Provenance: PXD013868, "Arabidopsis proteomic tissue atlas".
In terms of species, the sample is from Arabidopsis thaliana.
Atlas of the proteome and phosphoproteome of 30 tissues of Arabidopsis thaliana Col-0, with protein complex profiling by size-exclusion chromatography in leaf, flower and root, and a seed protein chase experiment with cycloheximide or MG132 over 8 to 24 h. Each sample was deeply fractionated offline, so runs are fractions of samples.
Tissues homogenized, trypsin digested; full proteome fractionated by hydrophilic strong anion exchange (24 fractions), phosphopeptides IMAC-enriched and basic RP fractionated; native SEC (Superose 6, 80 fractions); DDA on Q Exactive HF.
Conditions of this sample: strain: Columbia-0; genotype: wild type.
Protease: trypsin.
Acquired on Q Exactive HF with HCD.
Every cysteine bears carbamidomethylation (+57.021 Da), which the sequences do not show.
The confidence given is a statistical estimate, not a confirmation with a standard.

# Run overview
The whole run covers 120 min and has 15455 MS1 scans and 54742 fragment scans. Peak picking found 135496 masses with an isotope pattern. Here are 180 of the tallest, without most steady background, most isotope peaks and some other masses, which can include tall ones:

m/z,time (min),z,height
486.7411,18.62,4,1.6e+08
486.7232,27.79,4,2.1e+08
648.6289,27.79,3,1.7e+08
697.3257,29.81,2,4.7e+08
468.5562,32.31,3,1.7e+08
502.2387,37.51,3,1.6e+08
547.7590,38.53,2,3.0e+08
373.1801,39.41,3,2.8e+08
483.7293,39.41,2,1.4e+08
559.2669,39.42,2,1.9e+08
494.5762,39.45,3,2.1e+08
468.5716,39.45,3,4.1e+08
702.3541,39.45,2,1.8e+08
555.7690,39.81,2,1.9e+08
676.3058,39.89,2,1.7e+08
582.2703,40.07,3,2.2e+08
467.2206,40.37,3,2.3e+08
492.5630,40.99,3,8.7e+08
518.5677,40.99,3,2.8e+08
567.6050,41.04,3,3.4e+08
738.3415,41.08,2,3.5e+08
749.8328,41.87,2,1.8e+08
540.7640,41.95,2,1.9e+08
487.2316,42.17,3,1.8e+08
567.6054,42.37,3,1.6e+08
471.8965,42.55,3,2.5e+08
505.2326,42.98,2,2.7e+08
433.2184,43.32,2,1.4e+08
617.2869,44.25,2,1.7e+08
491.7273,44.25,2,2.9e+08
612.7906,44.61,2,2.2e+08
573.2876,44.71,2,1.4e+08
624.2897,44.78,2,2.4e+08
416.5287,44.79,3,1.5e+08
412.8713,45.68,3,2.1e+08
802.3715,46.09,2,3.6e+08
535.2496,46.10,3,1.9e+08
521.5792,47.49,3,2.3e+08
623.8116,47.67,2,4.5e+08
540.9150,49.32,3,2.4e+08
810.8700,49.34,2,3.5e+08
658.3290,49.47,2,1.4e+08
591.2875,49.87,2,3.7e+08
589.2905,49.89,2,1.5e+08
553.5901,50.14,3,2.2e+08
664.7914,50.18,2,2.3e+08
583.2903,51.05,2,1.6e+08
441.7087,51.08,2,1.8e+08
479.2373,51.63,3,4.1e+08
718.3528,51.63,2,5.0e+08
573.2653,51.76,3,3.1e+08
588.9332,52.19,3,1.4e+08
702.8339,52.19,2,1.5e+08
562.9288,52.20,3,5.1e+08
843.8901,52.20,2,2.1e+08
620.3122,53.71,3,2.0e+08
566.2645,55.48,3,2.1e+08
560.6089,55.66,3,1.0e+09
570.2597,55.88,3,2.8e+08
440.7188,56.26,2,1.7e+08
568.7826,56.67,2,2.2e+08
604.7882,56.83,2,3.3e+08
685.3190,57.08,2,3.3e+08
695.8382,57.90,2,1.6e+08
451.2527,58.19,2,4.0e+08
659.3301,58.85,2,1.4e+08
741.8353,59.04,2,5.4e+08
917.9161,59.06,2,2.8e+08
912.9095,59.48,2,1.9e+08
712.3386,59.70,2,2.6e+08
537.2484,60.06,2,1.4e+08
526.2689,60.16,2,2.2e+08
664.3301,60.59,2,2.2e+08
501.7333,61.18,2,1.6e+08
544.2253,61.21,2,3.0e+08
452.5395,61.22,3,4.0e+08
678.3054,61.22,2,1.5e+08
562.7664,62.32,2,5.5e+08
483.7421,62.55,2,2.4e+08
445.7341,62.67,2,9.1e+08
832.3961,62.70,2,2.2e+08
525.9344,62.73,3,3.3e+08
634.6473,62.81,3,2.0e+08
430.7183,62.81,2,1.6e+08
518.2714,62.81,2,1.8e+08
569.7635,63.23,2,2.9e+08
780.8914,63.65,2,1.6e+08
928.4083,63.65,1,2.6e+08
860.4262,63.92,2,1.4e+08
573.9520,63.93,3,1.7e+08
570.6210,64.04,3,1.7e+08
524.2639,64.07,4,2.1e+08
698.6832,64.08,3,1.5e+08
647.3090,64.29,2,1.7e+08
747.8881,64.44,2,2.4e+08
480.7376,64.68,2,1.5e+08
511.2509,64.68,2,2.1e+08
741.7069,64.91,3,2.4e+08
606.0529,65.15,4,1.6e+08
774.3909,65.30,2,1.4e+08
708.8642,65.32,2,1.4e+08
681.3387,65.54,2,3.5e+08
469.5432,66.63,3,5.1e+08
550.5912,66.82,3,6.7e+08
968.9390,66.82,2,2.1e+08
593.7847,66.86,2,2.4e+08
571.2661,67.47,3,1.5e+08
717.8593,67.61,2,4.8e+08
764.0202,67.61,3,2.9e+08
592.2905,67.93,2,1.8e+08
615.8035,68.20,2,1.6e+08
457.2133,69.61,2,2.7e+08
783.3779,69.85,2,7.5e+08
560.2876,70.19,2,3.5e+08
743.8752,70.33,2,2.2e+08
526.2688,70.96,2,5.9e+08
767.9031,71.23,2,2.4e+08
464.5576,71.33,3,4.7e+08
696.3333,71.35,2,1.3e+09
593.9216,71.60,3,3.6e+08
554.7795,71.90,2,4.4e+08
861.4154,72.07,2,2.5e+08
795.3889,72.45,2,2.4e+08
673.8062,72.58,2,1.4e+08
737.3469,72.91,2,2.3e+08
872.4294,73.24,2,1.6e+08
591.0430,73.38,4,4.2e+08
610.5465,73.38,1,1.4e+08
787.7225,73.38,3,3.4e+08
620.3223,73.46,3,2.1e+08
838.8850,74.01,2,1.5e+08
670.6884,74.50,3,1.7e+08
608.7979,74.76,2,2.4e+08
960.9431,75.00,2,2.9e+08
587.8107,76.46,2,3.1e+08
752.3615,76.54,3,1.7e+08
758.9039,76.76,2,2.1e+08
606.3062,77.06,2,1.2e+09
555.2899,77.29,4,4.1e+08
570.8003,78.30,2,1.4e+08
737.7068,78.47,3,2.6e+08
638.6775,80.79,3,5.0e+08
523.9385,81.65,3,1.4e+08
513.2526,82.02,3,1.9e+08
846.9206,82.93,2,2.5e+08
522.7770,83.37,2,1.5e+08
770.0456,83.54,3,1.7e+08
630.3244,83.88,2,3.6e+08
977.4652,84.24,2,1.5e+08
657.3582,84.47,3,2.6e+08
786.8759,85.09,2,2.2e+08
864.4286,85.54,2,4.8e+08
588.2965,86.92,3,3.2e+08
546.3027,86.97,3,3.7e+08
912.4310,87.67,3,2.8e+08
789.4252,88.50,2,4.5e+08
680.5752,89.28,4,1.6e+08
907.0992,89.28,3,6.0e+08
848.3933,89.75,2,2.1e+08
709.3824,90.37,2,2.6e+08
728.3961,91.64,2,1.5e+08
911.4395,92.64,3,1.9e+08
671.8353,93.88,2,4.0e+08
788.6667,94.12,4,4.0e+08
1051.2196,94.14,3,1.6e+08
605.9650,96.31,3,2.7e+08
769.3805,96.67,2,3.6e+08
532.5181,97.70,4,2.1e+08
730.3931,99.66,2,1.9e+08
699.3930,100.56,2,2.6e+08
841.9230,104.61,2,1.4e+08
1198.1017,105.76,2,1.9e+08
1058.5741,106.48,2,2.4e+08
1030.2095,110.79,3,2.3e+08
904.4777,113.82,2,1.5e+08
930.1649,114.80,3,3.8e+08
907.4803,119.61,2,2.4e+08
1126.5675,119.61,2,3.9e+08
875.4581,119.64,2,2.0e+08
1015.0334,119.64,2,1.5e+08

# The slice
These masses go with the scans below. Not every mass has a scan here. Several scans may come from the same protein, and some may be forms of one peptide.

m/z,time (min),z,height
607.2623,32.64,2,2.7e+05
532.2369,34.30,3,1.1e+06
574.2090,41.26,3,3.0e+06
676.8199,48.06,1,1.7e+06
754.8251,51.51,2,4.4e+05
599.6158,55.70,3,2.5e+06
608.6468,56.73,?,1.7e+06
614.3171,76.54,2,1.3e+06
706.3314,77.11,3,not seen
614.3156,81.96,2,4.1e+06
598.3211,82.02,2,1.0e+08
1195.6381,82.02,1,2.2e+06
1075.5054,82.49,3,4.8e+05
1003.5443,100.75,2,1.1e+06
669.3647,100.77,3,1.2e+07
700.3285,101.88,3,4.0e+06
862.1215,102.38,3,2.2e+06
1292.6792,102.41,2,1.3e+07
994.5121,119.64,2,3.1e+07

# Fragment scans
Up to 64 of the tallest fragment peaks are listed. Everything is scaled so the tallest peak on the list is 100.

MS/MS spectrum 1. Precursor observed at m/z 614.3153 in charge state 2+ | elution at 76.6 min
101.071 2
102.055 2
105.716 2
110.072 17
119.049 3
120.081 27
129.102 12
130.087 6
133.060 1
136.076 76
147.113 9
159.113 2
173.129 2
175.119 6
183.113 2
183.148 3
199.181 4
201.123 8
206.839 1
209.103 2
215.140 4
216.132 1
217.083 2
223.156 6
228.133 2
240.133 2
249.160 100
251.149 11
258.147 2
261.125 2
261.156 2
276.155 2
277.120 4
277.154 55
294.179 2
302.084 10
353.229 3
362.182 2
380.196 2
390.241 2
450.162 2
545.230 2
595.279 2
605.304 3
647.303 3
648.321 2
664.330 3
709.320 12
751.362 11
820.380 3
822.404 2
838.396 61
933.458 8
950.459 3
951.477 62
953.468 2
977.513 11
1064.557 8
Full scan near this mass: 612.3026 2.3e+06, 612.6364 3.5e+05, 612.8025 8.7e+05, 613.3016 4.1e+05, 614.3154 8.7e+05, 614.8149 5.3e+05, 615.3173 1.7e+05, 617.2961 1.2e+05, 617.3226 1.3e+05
Peptide call: YLISSW[Dioxidation]GIEK
Confidence in the match: 85%
Other contenders: n/a
From: Assimilatory sulfite reductase (ferredoxin), chloroplastic (SIR, Q9LZ66)
Peak annotations:
mz,ion
102.055,immonium E
129.102,y1-H2O
130.087,y1-NH3
136.076,immonium Y
147.113,y1
173.129,IS-CO internal
183.113,IS-H2O internal
201.123,IS internal
249.160,a2
258.147,y2-H2O
276.155,y2
277.154,b2
390.241,b3
450.162,SSW[Dioxidation]G internal
647.303,y5-NH3
664.330,y5
751.362,y6
820.380,y7-H2O
838.396,y7
951.477,y8
1064.557,y9

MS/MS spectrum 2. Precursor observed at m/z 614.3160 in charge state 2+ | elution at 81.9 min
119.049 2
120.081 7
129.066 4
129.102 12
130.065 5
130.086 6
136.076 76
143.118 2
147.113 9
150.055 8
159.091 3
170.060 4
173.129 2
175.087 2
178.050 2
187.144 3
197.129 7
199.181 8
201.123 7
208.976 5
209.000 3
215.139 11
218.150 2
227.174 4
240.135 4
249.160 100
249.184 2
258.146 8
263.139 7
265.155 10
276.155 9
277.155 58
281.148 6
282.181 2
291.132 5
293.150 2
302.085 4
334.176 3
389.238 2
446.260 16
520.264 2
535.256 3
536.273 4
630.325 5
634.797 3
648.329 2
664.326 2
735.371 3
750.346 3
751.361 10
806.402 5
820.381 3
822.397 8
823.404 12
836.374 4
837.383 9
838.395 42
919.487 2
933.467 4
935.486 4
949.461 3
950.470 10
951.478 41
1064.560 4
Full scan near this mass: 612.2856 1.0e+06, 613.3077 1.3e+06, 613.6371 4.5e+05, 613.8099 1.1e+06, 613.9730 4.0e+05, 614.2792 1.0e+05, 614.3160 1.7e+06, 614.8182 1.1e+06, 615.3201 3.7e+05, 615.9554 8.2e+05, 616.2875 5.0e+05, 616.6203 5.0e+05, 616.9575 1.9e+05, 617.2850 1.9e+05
Same precursor as scan 1, but 5 min later. Shared peaks include that scan's b2, y1, y2, y5, y6, y7, y8 and y9.
Peptide call: YLISSW[Dioxidation]GIEK
Confidence in the match: 90%
Other contenders: n/a
From: Assimilatory sulfite reductase (ferredoxin), chloroplastic (SIR, Q9LZ66)
Peak annotations:
mz,ion
129.102,y1-H2O
130.086,y1-NH3
136.076,immonium Y
147.113,y1
159.091,immonium W
173.129,IS-CO internal
199.181,LI-CO internal
201.123,IS internal
227.174,LI internal
249.160,a2
258.146,y2-H2O
276.155,y2
277.155,b2
389.238,y3
446.260,y4
664.326,y5
751.361,y6
820.381,y7-H2O
838.395,y7
933.467,y8-H2O
951.478,y8
1064.560,y9

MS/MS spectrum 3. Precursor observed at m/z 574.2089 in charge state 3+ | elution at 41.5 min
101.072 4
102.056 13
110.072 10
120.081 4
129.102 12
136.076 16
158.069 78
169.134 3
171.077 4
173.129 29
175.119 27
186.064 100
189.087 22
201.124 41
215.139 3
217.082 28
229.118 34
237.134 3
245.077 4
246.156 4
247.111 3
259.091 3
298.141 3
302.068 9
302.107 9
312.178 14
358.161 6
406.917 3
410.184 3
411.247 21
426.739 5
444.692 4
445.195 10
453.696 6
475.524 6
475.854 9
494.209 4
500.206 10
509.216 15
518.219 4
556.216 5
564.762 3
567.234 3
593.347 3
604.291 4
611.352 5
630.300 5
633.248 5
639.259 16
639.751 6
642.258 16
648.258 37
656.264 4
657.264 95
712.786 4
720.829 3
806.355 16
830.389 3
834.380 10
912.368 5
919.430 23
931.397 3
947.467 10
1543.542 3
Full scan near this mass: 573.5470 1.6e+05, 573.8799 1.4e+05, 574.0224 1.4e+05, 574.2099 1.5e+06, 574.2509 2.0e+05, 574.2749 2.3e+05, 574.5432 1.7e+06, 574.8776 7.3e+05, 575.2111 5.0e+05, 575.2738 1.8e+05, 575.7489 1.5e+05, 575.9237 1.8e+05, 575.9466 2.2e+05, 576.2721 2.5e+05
Peptide call: no confident match

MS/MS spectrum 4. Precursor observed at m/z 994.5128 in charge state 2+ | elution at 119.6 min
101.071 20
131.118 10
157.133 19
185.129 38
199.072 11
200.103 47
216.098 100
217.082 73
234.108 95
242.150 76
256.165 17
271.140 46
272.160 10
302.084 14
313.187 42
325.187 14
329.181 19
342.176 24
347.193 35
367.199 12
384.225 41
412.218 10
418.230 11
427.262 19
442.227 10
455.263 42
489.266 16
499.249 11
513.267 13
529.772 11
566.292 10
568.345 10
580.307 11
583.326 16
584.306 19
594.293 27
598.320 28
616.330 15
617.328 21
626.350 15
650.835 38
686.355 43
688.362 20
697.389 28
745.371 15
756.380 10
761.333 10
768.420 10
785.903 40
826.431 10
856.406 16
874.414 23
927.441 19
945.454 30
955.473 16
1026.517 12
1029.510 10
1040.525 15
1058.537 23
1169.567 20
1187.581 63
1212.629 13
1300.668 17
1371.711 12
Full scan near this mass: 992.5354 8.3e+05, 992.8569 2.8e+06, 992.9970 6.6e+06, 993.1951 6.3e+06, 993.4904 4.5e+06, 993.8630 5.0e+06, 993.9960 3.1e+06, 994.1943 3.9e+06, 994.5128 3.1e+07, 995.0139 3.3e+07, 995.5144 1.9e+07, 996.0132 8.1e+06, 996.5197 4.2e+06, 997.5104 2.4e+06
Peptide call: LASASSVEEALEIAQAALQS
Confidence in the match: 99%
Other contenders: n/a
From: Monodehydroascorbate reductase, chloroplastic/mitochondrial (MDAR5, P92947)
Peak annotations:
mz,ion
101.071,immonium Q
157.133,a2
185.129,b2
200.103,AQ internal
216.098,y2-H2O
217.082,y2-NH3
234.108,y2
242.150,LQ internal
256.165,AAL internal
271.140,AQA internal
272.160,b3
313.187,IAQ internal
325.187,b4-H2O
329.181,y3-H2O
342.176,AQAA internal
347.193,y3
384.225,IAQA internal
412.218,b5-H2O
418.230,y4
442.227,EIAQ internal
489.266,y5
499.249,b6-H2O
598.320,b7-H2O
616.330,b7
617.328,y6
688.362,y7
745.371,b8
856.406,b9-H2O
874.414,b9
927.441,b10-H2O
945.454,b10
1040.525,b11-H2O
1058.537,b11
1169.567,b12-H2O
1187.581,b12
1300.668,b13
1371.711,b14

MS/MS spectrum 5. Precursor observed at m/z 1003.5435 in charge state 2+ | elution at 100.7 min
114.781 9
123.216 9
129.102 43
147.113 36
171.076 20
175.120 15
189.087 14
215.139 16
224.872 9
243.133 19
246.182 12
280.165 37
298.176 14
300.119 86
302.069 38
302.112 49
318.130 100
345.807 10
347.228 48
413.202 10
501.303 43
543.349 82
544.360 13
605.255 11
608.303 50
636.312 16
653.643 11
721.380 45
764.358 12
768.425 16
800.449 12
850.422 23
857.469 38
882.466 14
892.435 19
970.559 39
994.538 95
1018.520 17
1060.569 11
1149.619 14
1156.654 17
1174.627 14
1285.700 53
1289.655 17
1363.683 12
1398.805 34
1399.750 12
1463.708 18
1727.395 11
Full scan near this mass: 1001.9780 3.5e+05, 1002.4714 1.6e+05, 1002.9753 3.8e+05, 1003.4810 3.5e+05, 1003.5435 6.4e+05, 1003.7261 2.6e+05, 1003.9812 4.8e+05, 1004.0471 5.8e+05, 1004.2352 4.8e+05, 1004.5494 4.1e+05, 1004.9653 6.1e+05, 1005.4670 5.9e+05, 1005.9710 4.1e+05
Peptide call: ELLDHLESVLANEPVTVK
Confidence in the match: 99%
Other contenders: n/a
From: Alpha,alpha-trehalose-phosphate synthase [UDP-forming] 6 (TPS6, Q94AH8)
Peak annotations:
mz,ion
129.102,y1-H2O
147.113,y1
215.139,a2
243.133,b2
246.182,y2
280.165,PVT-H2O internal
298.176,PVT internal
347.228,y3
543.349,y5
608.303,b5
721.380,b6
768.425,y14++
850.422,b7
857.469,y8
882.466,y16++
970.559,y9
994.538,precursor-H2O++
1018.520,b9-H2O
1149.619,b10
1156.654,y11
1285.700,y12

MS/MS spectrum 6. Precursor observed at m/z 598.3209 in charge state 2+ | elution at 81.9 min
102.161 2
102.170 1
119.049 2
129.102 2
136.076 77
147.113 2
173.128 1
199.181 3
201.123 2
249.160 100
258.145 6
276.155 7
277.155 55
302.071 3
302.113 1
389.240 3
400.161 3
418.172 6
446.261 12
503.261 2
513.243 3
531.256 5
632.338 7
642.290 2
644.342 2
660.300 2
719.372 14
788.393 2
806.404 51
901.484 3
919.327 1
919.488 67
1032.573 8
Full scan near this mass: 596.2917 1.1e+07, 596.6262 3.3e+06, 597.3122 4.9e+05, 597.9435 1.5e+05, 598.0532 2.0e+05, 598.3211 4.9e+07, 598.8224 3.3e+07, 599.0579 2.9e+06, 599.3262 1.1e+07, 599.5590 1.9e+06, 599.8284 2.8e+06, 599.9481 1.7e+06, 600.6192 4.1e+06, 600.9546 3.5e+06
Against scan 1, the neutral mass is about 31.99 Da lighter. Recurring here: that scan's b2, y1 and y2. Moved by the same mass: that scan's y5 to 632.338, y6 to 719.372, y7 to 806.404, y8 to 919.488, y9 to 1032.573.
Peptide call: YLISSWGIEK
Confidence in the match: 99%
Other contenders: n/a
From: Assimilatory sulfite reductase (ferredoxin), chloroplastic (SIR, Q9LZ66)
Peak annotations:
mz,ion
129.102,y1-H2O
136.076,immonium Y
147.113,y1
173.128,IS-CO internal
201.123,IS internal
249.160,a2
258.145,y2-H2O
276.155,y2
277.155,b2
389.240,y3
418.172,SSWG internal
446.261,y4
632.338,y5
719.372,y6
788.393,y7-H2O
806.404,y7
901.484,y8-H2O
919.488,y8
1032.573,y9

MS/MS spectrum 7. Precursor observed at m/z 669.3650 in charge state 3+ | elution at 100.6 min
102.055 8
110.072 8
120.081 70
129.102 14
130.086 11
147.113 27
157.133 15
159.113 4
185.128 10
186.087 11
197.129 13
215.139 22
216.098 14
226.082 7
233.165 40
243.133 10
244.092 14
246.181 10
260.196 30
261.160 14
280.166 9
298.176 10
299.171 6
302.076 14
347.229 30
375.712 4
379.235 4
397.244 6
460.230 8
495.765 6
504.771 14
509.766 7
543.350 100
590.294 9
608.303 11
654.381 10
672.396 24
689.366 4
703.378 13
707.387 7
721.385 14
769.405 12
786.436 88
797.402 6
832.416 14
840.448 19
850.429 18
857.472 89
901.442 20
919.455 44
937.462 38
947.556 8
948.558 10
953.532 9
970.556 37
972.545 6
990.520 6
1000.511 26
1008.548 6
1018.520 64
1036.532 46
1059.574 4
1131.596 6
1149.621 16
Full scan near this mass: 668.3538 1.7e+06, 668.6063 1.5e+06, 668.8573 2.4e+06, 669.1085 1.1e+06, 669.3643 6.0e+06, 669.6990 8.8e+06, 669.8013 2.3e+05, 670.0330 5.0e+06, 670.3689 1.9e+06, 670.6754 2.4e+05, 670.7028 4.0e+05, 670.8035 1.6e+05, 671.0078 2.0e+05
The same neutral mass as scan 5, at another charge and at about the same time. Shared peaks include that scan's b7, b10, y1, y2, y3, y5, y8 and y9.
Peptide call: ELLDHLESVLANEPVTVK
Confidence in the match: 99%
Other contenders: n/a
From: Alpha,alpha-trehalose-phosphate synthase [UDP-forming] 6 (TPS6, Q94AH8)
Peak annotations:
mz,ion
102.055,a1
110.072,immonium H
129.102,y1-H2O
130.086,y1-NH3
147.113,y1
157.133,LA-CO internal
185.128,LA internal
186.087,AN internal
197.129,PV internal
215.139,a2
216.098,NE-CO internal
226.082,NE-H2O internal
243.133,b2
244.092,NE internal
246.181,y2
280.166,PVT-H2O internal
298.176,PVT internal
299.171,LAN internal
347.229,y3
397.244,PVTV internal
460.230,b8-H2O++
509.766,b9-H2O++
543.350,y5
590.294,b5-H2O
608.303,b5
654.381,y6-H2O
672.396,y6
703.378,b6-H2O
721.385,b6
769.405,y7-NH3
786.436,y7
832.416,b7-H2O
840.448,y8-NH3
850.429,b7
857.472,y8
919.455,b8-H2O
937.462,b8
953.532,y9-NH3
970.556,y9
1018.520,b9-H2O
1036.532,b9
1131.596,b10-H2O
1149.621,b10

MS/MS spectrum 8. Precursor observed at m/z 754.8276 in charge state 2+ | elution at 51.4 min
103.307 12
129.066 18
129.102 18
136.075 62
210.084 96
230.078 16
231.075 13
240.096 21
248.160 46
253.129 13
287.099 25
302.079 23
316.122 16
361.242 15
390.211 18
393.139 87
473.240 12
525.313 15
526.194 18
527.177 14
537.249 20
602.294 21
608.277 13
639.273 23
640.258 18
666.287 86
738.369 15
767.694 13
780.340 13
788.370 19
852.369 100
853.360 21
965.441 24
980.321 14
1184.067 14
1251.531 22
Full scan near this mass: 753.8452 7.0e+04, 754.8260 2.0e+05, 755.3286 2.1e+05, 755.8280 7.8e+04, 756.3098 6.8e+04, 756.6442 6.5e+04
Peptide call: EQDGNLWEM[Oxidation]SQR
Confidence in the match: 99%
Other contenders: n/a
From: hypothetical protein (At2g02880, A0A178W3J4)
Peak annotations:
mz,ion
240.096,b2-H2O
287.099,DGN internal
390.211,y3
526.194,b5-H2O
527.177,b5-NH3
537.249,y4
602.294,y5-CH4SO
639.273,b6-H2O
640.258,b6-NH3
666.287,y5
788.370,y6-CH4SO
852.369,y6
965.441,y7
1251.531,y10

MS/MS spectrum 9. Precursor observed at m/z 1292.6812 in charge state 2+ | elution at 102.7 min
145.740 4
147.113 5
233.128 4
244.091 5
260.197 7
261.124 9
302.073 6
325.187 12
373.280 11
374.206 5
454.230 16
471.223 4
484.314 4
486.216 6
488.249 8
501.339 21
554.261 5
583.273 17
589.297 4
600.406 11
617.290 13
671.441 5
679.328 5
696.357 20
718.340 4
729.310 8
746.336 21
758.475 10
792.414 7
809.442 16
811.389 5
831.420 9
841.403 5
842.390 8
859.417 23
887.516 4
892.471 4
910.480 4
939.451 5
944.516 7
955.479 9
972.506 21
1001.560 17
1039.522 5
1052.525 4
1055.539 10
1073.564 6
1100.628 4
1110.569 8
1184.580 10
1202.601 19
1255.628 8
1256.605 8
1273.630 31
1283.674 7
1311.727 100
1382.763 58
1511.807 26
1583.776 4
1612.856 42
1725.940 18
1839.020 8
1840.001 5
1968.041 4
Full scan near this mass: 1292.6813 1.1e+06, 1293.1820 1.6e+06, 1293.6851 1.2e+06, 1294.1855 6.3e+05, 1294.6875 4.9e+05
Peptide call: YPLNEELLTEAPNVNESAVQLIK
Confidence in the match: 99%
Other contenders: n/a
From: Assimilatory sulfite reductase (ferredoxin), chloroplastic (SIR, Q9LZ66)
Peak annotations:
mz,ion
147.113,y1
233.128,a2
244.091,NE internal
260.197,y2
261.124,b2
325.187,PLN internal
373.280,y3
374.206,b3
454.230,PLNE internal
471.223,b4-NH3
484.314,y4-NH3
486.216,LNEE internal
488.249,b4
501.339,y4
583.273,PLNEE internal
589.297,a5
600.406,y5
617.290,b5
671.441,y6
696.357,PLNEEL internal
718.340,a6
729.310,b6-NH3
746.336,b6
758.475,y7
831.420,a7
841.403,b7-H2O
842.390,b7-NH3
859.417,b7
887.516,y8
955.479,b8-NH3
972.506,b8
1001.560,y9
1055.539,b9-H2O
1073.564,b9
1100.628,y10
1184.580,b10-H2O
1202.601,b10
1255.628,b11-H2O
1256.605,b11-NH3
1273.630,b11
1283.674,precursor-H2O++
1311.727,y12
1382.763,y13
1511.807,y14
1583.776,b14
1612.856,y15
1725.940,y16
1839.020,y17
1968.041,y18

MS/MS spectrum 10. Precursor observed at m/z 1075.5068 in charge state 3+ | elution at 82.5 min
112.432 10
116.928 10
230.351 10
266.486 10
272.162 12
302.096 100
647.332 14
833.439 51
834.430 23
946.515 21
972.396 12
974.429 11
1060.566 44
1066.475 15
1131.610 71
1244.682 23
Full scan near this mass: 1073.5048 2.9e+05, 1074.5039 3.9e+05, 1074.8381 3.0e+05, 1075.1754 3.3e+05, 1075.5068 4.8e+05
Peptide call: LSGYGCAGHAPETETSNSSALANLSVETLER isolated at M+3
Confidence in the match: 55%
Other contenders: n/a
From: ATSIK (At3g08760, A0A384KX76), if the peptide is right
Peak annotations:
mz,ion
272.162,SAL internal
647.332,y5
833.439,y7
946.515,y8
974.429,b10
1060.566,y9
1131.610,y10
1244.682,y11

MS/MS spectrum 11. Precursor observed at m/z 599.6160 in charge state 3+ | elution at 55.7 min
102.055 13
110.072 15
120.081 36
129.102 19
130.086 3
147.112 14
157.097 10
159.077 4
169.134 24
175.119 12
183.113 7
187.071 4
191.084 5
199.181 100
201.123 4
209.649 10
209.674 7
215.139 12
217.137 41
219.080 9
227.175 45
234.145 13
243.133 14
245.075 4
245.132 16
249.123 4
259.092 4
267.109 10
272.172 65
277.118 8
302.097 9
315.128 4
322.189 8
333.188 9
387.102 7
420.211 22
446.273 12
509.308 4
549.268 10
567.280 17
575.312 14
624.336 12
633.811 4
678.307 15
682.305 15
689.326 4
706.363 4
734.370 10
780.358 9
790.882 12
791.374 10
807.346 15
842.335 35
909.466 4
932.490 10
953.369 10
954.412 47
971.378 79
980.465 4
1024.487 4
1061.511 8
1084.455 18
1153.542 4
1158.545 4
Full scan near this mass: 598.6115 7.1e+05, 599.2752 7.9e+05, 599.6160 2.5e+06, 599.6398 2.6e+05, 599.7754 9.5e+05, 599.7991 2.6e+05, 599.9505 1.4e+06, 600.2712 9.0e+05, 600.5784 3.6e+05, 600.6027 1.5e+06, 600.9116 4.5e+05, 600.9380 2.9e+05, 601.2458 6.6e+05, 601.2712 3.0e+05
Peptide call: NSNVGKLLECDFGESK
Confidence in the match: 90%
Other contenders: n/a
From: Xyloglucan galactosyltransferase MUR3 (MUR3, Q7XJ98)
Peak annotations:
mz,ion
102.055,immonium E
120.081,immonium F
129.102,y1-H2O
130.086,y1-NH3
147.112,y1
234.145,y2
420.211,y4
549.268,y5-H2O
567.280,y5
682.305,y6
689.326,b12++
842.335,y7
953.369,y8-H2O
971.378,y8
1084.455,y9

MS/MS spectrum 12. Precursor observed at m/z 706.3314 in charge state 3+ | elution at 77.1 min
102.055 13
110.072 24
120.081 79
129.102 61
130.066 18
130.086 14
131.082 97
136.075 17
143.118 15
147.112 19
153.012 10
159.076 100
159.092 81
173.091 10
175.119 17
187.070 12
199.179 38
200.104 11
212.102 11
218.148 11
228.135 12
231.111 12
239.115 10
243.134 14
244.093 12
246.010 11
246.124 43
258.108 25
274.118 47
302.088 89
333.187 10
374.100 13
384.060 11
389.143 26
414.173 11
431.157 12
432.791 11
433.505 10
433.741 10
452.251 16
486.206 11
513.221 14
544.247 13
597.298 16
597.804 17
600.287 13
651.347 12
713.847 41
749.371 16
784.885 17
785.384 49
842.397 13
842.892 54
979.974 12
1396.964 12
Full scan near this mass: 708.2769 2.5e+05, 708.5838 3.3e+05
Peptide call: SASWDAAVQDM[Oxidation]EDLKSFAK isolated at M+2
Confidence in the match: 99%
Other contenders: n/a
From: Organellar oligopeptidase A, chloroplastic/mitochondrial (OOP, Q94AM1)
Peak annotations:
mz,ion
102.055,immonium E
120.081,immonium F
129.102,y1-H2O
130.086,y1-NH3
131.082,a2
147.112,y1
159.076,b2
159.092,immonium W
218.148,y2
258.108,DAA internal
389.143,SWD internal
414.173,b4-H2O
452.251,y4
600.287,y10++
713.847,y12++
749.371,y13++
784.885,y14++
785.384,y14++ isotope
842.397,y15++
842.892,y15++ isotope

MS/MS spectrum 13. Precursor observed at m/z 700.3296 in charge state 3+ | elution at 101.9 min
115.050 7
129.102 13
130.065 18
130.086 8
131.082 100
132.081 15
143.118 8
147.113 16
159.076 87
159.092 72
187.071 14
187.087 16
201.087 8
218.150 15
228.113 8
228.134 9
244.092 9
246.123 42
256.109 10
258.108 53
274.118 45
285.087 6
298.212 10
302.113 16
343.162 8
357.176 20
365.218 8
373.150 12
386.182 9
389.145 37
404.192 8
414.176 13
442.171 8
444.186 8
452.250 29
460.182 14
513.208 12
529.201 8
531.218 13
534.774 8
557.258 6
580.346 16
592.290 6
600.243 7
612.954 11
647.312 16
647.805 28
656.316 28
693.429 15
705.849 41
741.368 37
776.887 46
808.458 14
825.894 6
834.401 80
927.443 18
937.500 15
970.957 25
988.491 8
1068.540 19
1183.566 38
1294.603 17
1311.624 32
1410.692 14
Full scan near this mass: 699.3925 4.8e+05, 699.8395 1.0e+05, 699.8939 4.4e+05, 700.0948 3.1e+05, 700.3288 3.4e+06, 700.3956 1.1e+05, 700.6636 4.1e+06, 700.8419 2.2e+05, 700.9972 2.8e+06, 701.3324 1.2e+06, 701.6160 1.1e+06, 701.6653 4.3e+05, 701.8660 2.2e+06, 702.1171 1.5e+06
Peptide call: SASWDAAVQDMEDLKSFAK
Confidence in the match: 99%
Other contenders: n/a
From: Organellar oligopeptidase A, chloroplastic/mitochondrial (OOP, Q94AM1)
Peak annotations:
mz,ion
129.102,y1-H2O
130.086,y1-NH3
131.082,a2
147.113,y1
159.076,b2
159.092,immonium W
187.071,DA internal
218.150,y2
228.134,VQ internal
244.092,QD internal
246.123,SW-CO internal
256.109,SW-H2O internal
258.108,DAA internal
274.118,SW internal
302.113,WD internal
343.162,VQD internal
357.176,DAAV internal
365.218,y3
373.150,WDA internal
389.145,SWD internal
414.176,b4-H2O
444.186,WDAA internal
452.250,y4
460.182,ASWD internal
529.201,b5-H2O
534.774,y9++
580.346,y5
592.290,y10++
600.243,b6-H2O
647.312,y11-H2O++
647.805,y11-NH3++
656.316,y11++
693.429,y6
705.849,y12++
741.368,y13++
776.887,y14++
808.458,y7
825.894,y15-NH3++
834.401,y15++
927.443,y16++
937.500,y8
970.957,y17++
1068.540,y9
1183.566,y10
1294.603,y11-NH3
1311.624,y11
1410.692,y12

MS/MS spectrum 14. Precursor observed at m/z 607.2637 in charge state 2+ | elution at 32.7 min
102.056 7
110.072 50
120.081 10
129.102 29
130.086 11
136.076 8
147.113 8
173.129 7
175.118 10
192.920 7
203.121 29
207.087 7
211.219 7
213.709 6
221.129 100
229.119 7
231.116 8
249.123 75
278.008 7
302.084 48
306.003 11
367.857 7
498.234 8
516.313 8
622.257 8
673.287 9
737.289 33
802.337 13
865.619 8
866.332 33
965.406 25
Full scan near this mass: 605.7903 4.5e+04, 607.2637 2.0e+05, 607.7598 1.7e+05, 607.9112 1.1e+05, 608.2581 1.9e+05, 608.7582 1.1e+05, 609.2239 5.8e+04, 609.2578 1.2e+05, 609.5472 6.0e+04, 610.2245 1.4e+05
Peptide call: TFVEN[Deamidated]GM[Oxidation]ADGR
Confidence in the match: 98%
Other contenders: n/a
From: Monodehydroascorbate reductase, chloroplastic/mitochondrial (MDAR5, P92947)
Peak annotations:
mz,ion
102.056,immonium E
120.081,immonium F
175.118,y1
221.129,a2
229.119,VE internal
231.116,b2-H2O
249.123,b2
622.257,y6
673.287,y7-CH4SO
737.289,y7
802.337,y8-CH4SO
866.332,y8
965.406,y9

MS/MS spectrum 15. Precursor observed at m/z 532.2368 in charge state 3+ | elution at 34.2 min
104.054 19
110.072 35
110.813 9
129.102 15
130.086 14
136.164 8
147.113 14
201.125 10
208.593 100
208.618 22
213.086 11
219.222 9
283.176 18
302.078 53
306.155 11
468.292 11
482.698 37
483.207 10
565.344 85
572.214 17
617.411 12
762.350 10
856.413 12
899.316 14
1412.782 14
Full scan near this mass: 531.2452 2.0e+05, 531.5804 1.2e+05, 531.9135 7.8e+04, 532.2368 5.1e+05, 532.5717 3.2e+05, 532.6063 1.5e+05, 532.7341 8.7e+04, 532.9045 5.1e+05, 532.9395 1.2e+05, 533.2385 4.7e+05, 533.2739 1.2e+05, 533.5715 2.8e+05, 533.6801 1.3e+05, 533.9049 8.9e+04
Peptide call: HTM[Oxidation]EGPDDMPAHIK
Confidence in the match: 90%
Other contenders: n/a
From: hypothetical protein (AT9943_LOCUS1829, A0A7G2DV10)
Peak annotations:
mz,ion
104.054,immonium M
110.072,immonium H
129.102,y1-H2O
130.086,y1-NH3
147.113,y1
283.176,y5++
306.155,PAH internal
468.292,y4
565.344,y5
572.214,b5
899.316,b8

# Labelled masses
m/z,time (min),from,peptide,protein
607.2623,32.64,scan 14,TFVEN[Deamidated]GM[Oxidation]ADGR,MDAR5
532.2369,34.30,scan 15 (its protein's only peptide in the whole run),HTM[Oxidation]EGPDDMPAHIK,hypothetical protein (A0A7G2DV10) (rests on one peptide)
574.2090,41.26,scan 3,unknown,-
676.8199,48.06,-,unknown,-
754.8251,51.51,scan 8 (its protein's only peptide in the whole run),EQDGNLWEM[Oxidation]SQR,hypothetical protein (A0A178W3J4) (rests on one peptide)
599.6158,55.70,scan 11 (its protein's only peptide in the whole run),NSNVGKLLECDFGESK,MUR3 (rests on one peptide)
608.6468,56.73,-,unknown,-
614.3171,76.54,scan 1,YLISSW[Dioxidation]GIEK,SIR
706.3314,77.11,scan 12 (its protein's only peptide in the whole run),SASWDAAVQDM[Oxidation]EDLKSFAK isolated at M+2,OOP (rests on one peptide)
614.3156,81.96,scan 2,YLISSW[Dioxidation]GIEK,SIR
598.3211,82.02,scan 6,YLISSWGIEK,SIR
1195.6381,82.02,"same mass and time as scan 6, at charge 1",YLISSWGIEK,SIR
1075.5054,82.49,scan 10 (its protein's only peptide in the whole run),LSGYGCAGHAPETETSNSSALANLSVETLER isolated at M+3 (uncertain),"ATSIK (A0A384KX76), if the peptide is right (rests on one peptide)"
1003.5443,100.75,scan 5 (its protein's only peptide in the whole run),ELLDHLESVLANEPVTVK,TPS6 (rests on one peptide)
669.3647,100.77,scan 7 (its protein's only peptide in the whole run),ELLDHLESVLANEPVTVK,TPS6 (rests on one peptide)
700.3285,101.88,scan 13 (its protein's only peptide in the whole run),SASWDAAVQDMEDLKSFAK,OOP (rests on one peptide)
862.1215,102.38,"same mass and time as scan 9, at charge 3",YPLNEELLTEAPNVNESAVQLIK,SIR
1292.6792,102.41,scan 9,YPLNEELLTEAPNVNESAVQLIK,SIR
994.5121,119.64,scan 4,LASASSVEEALEIAQAALQS,MDAR5

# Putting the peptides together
- Scans 1, 2, 6 and 9: 2 peptides of Assimilatory sulfite reductase (ferredoxin), chloroplastic (SIR, Q9LZ66). These scans cover residues 89-111 and 380-389 of its 642 residues.
- Scans 4 and 14: 2 peptides of Monodehydroascorbate reductase, chloroplastic/mitochondrial (MDAR5, P92947). These scans cover residues 78-88 and 474-493 of its 493 residues.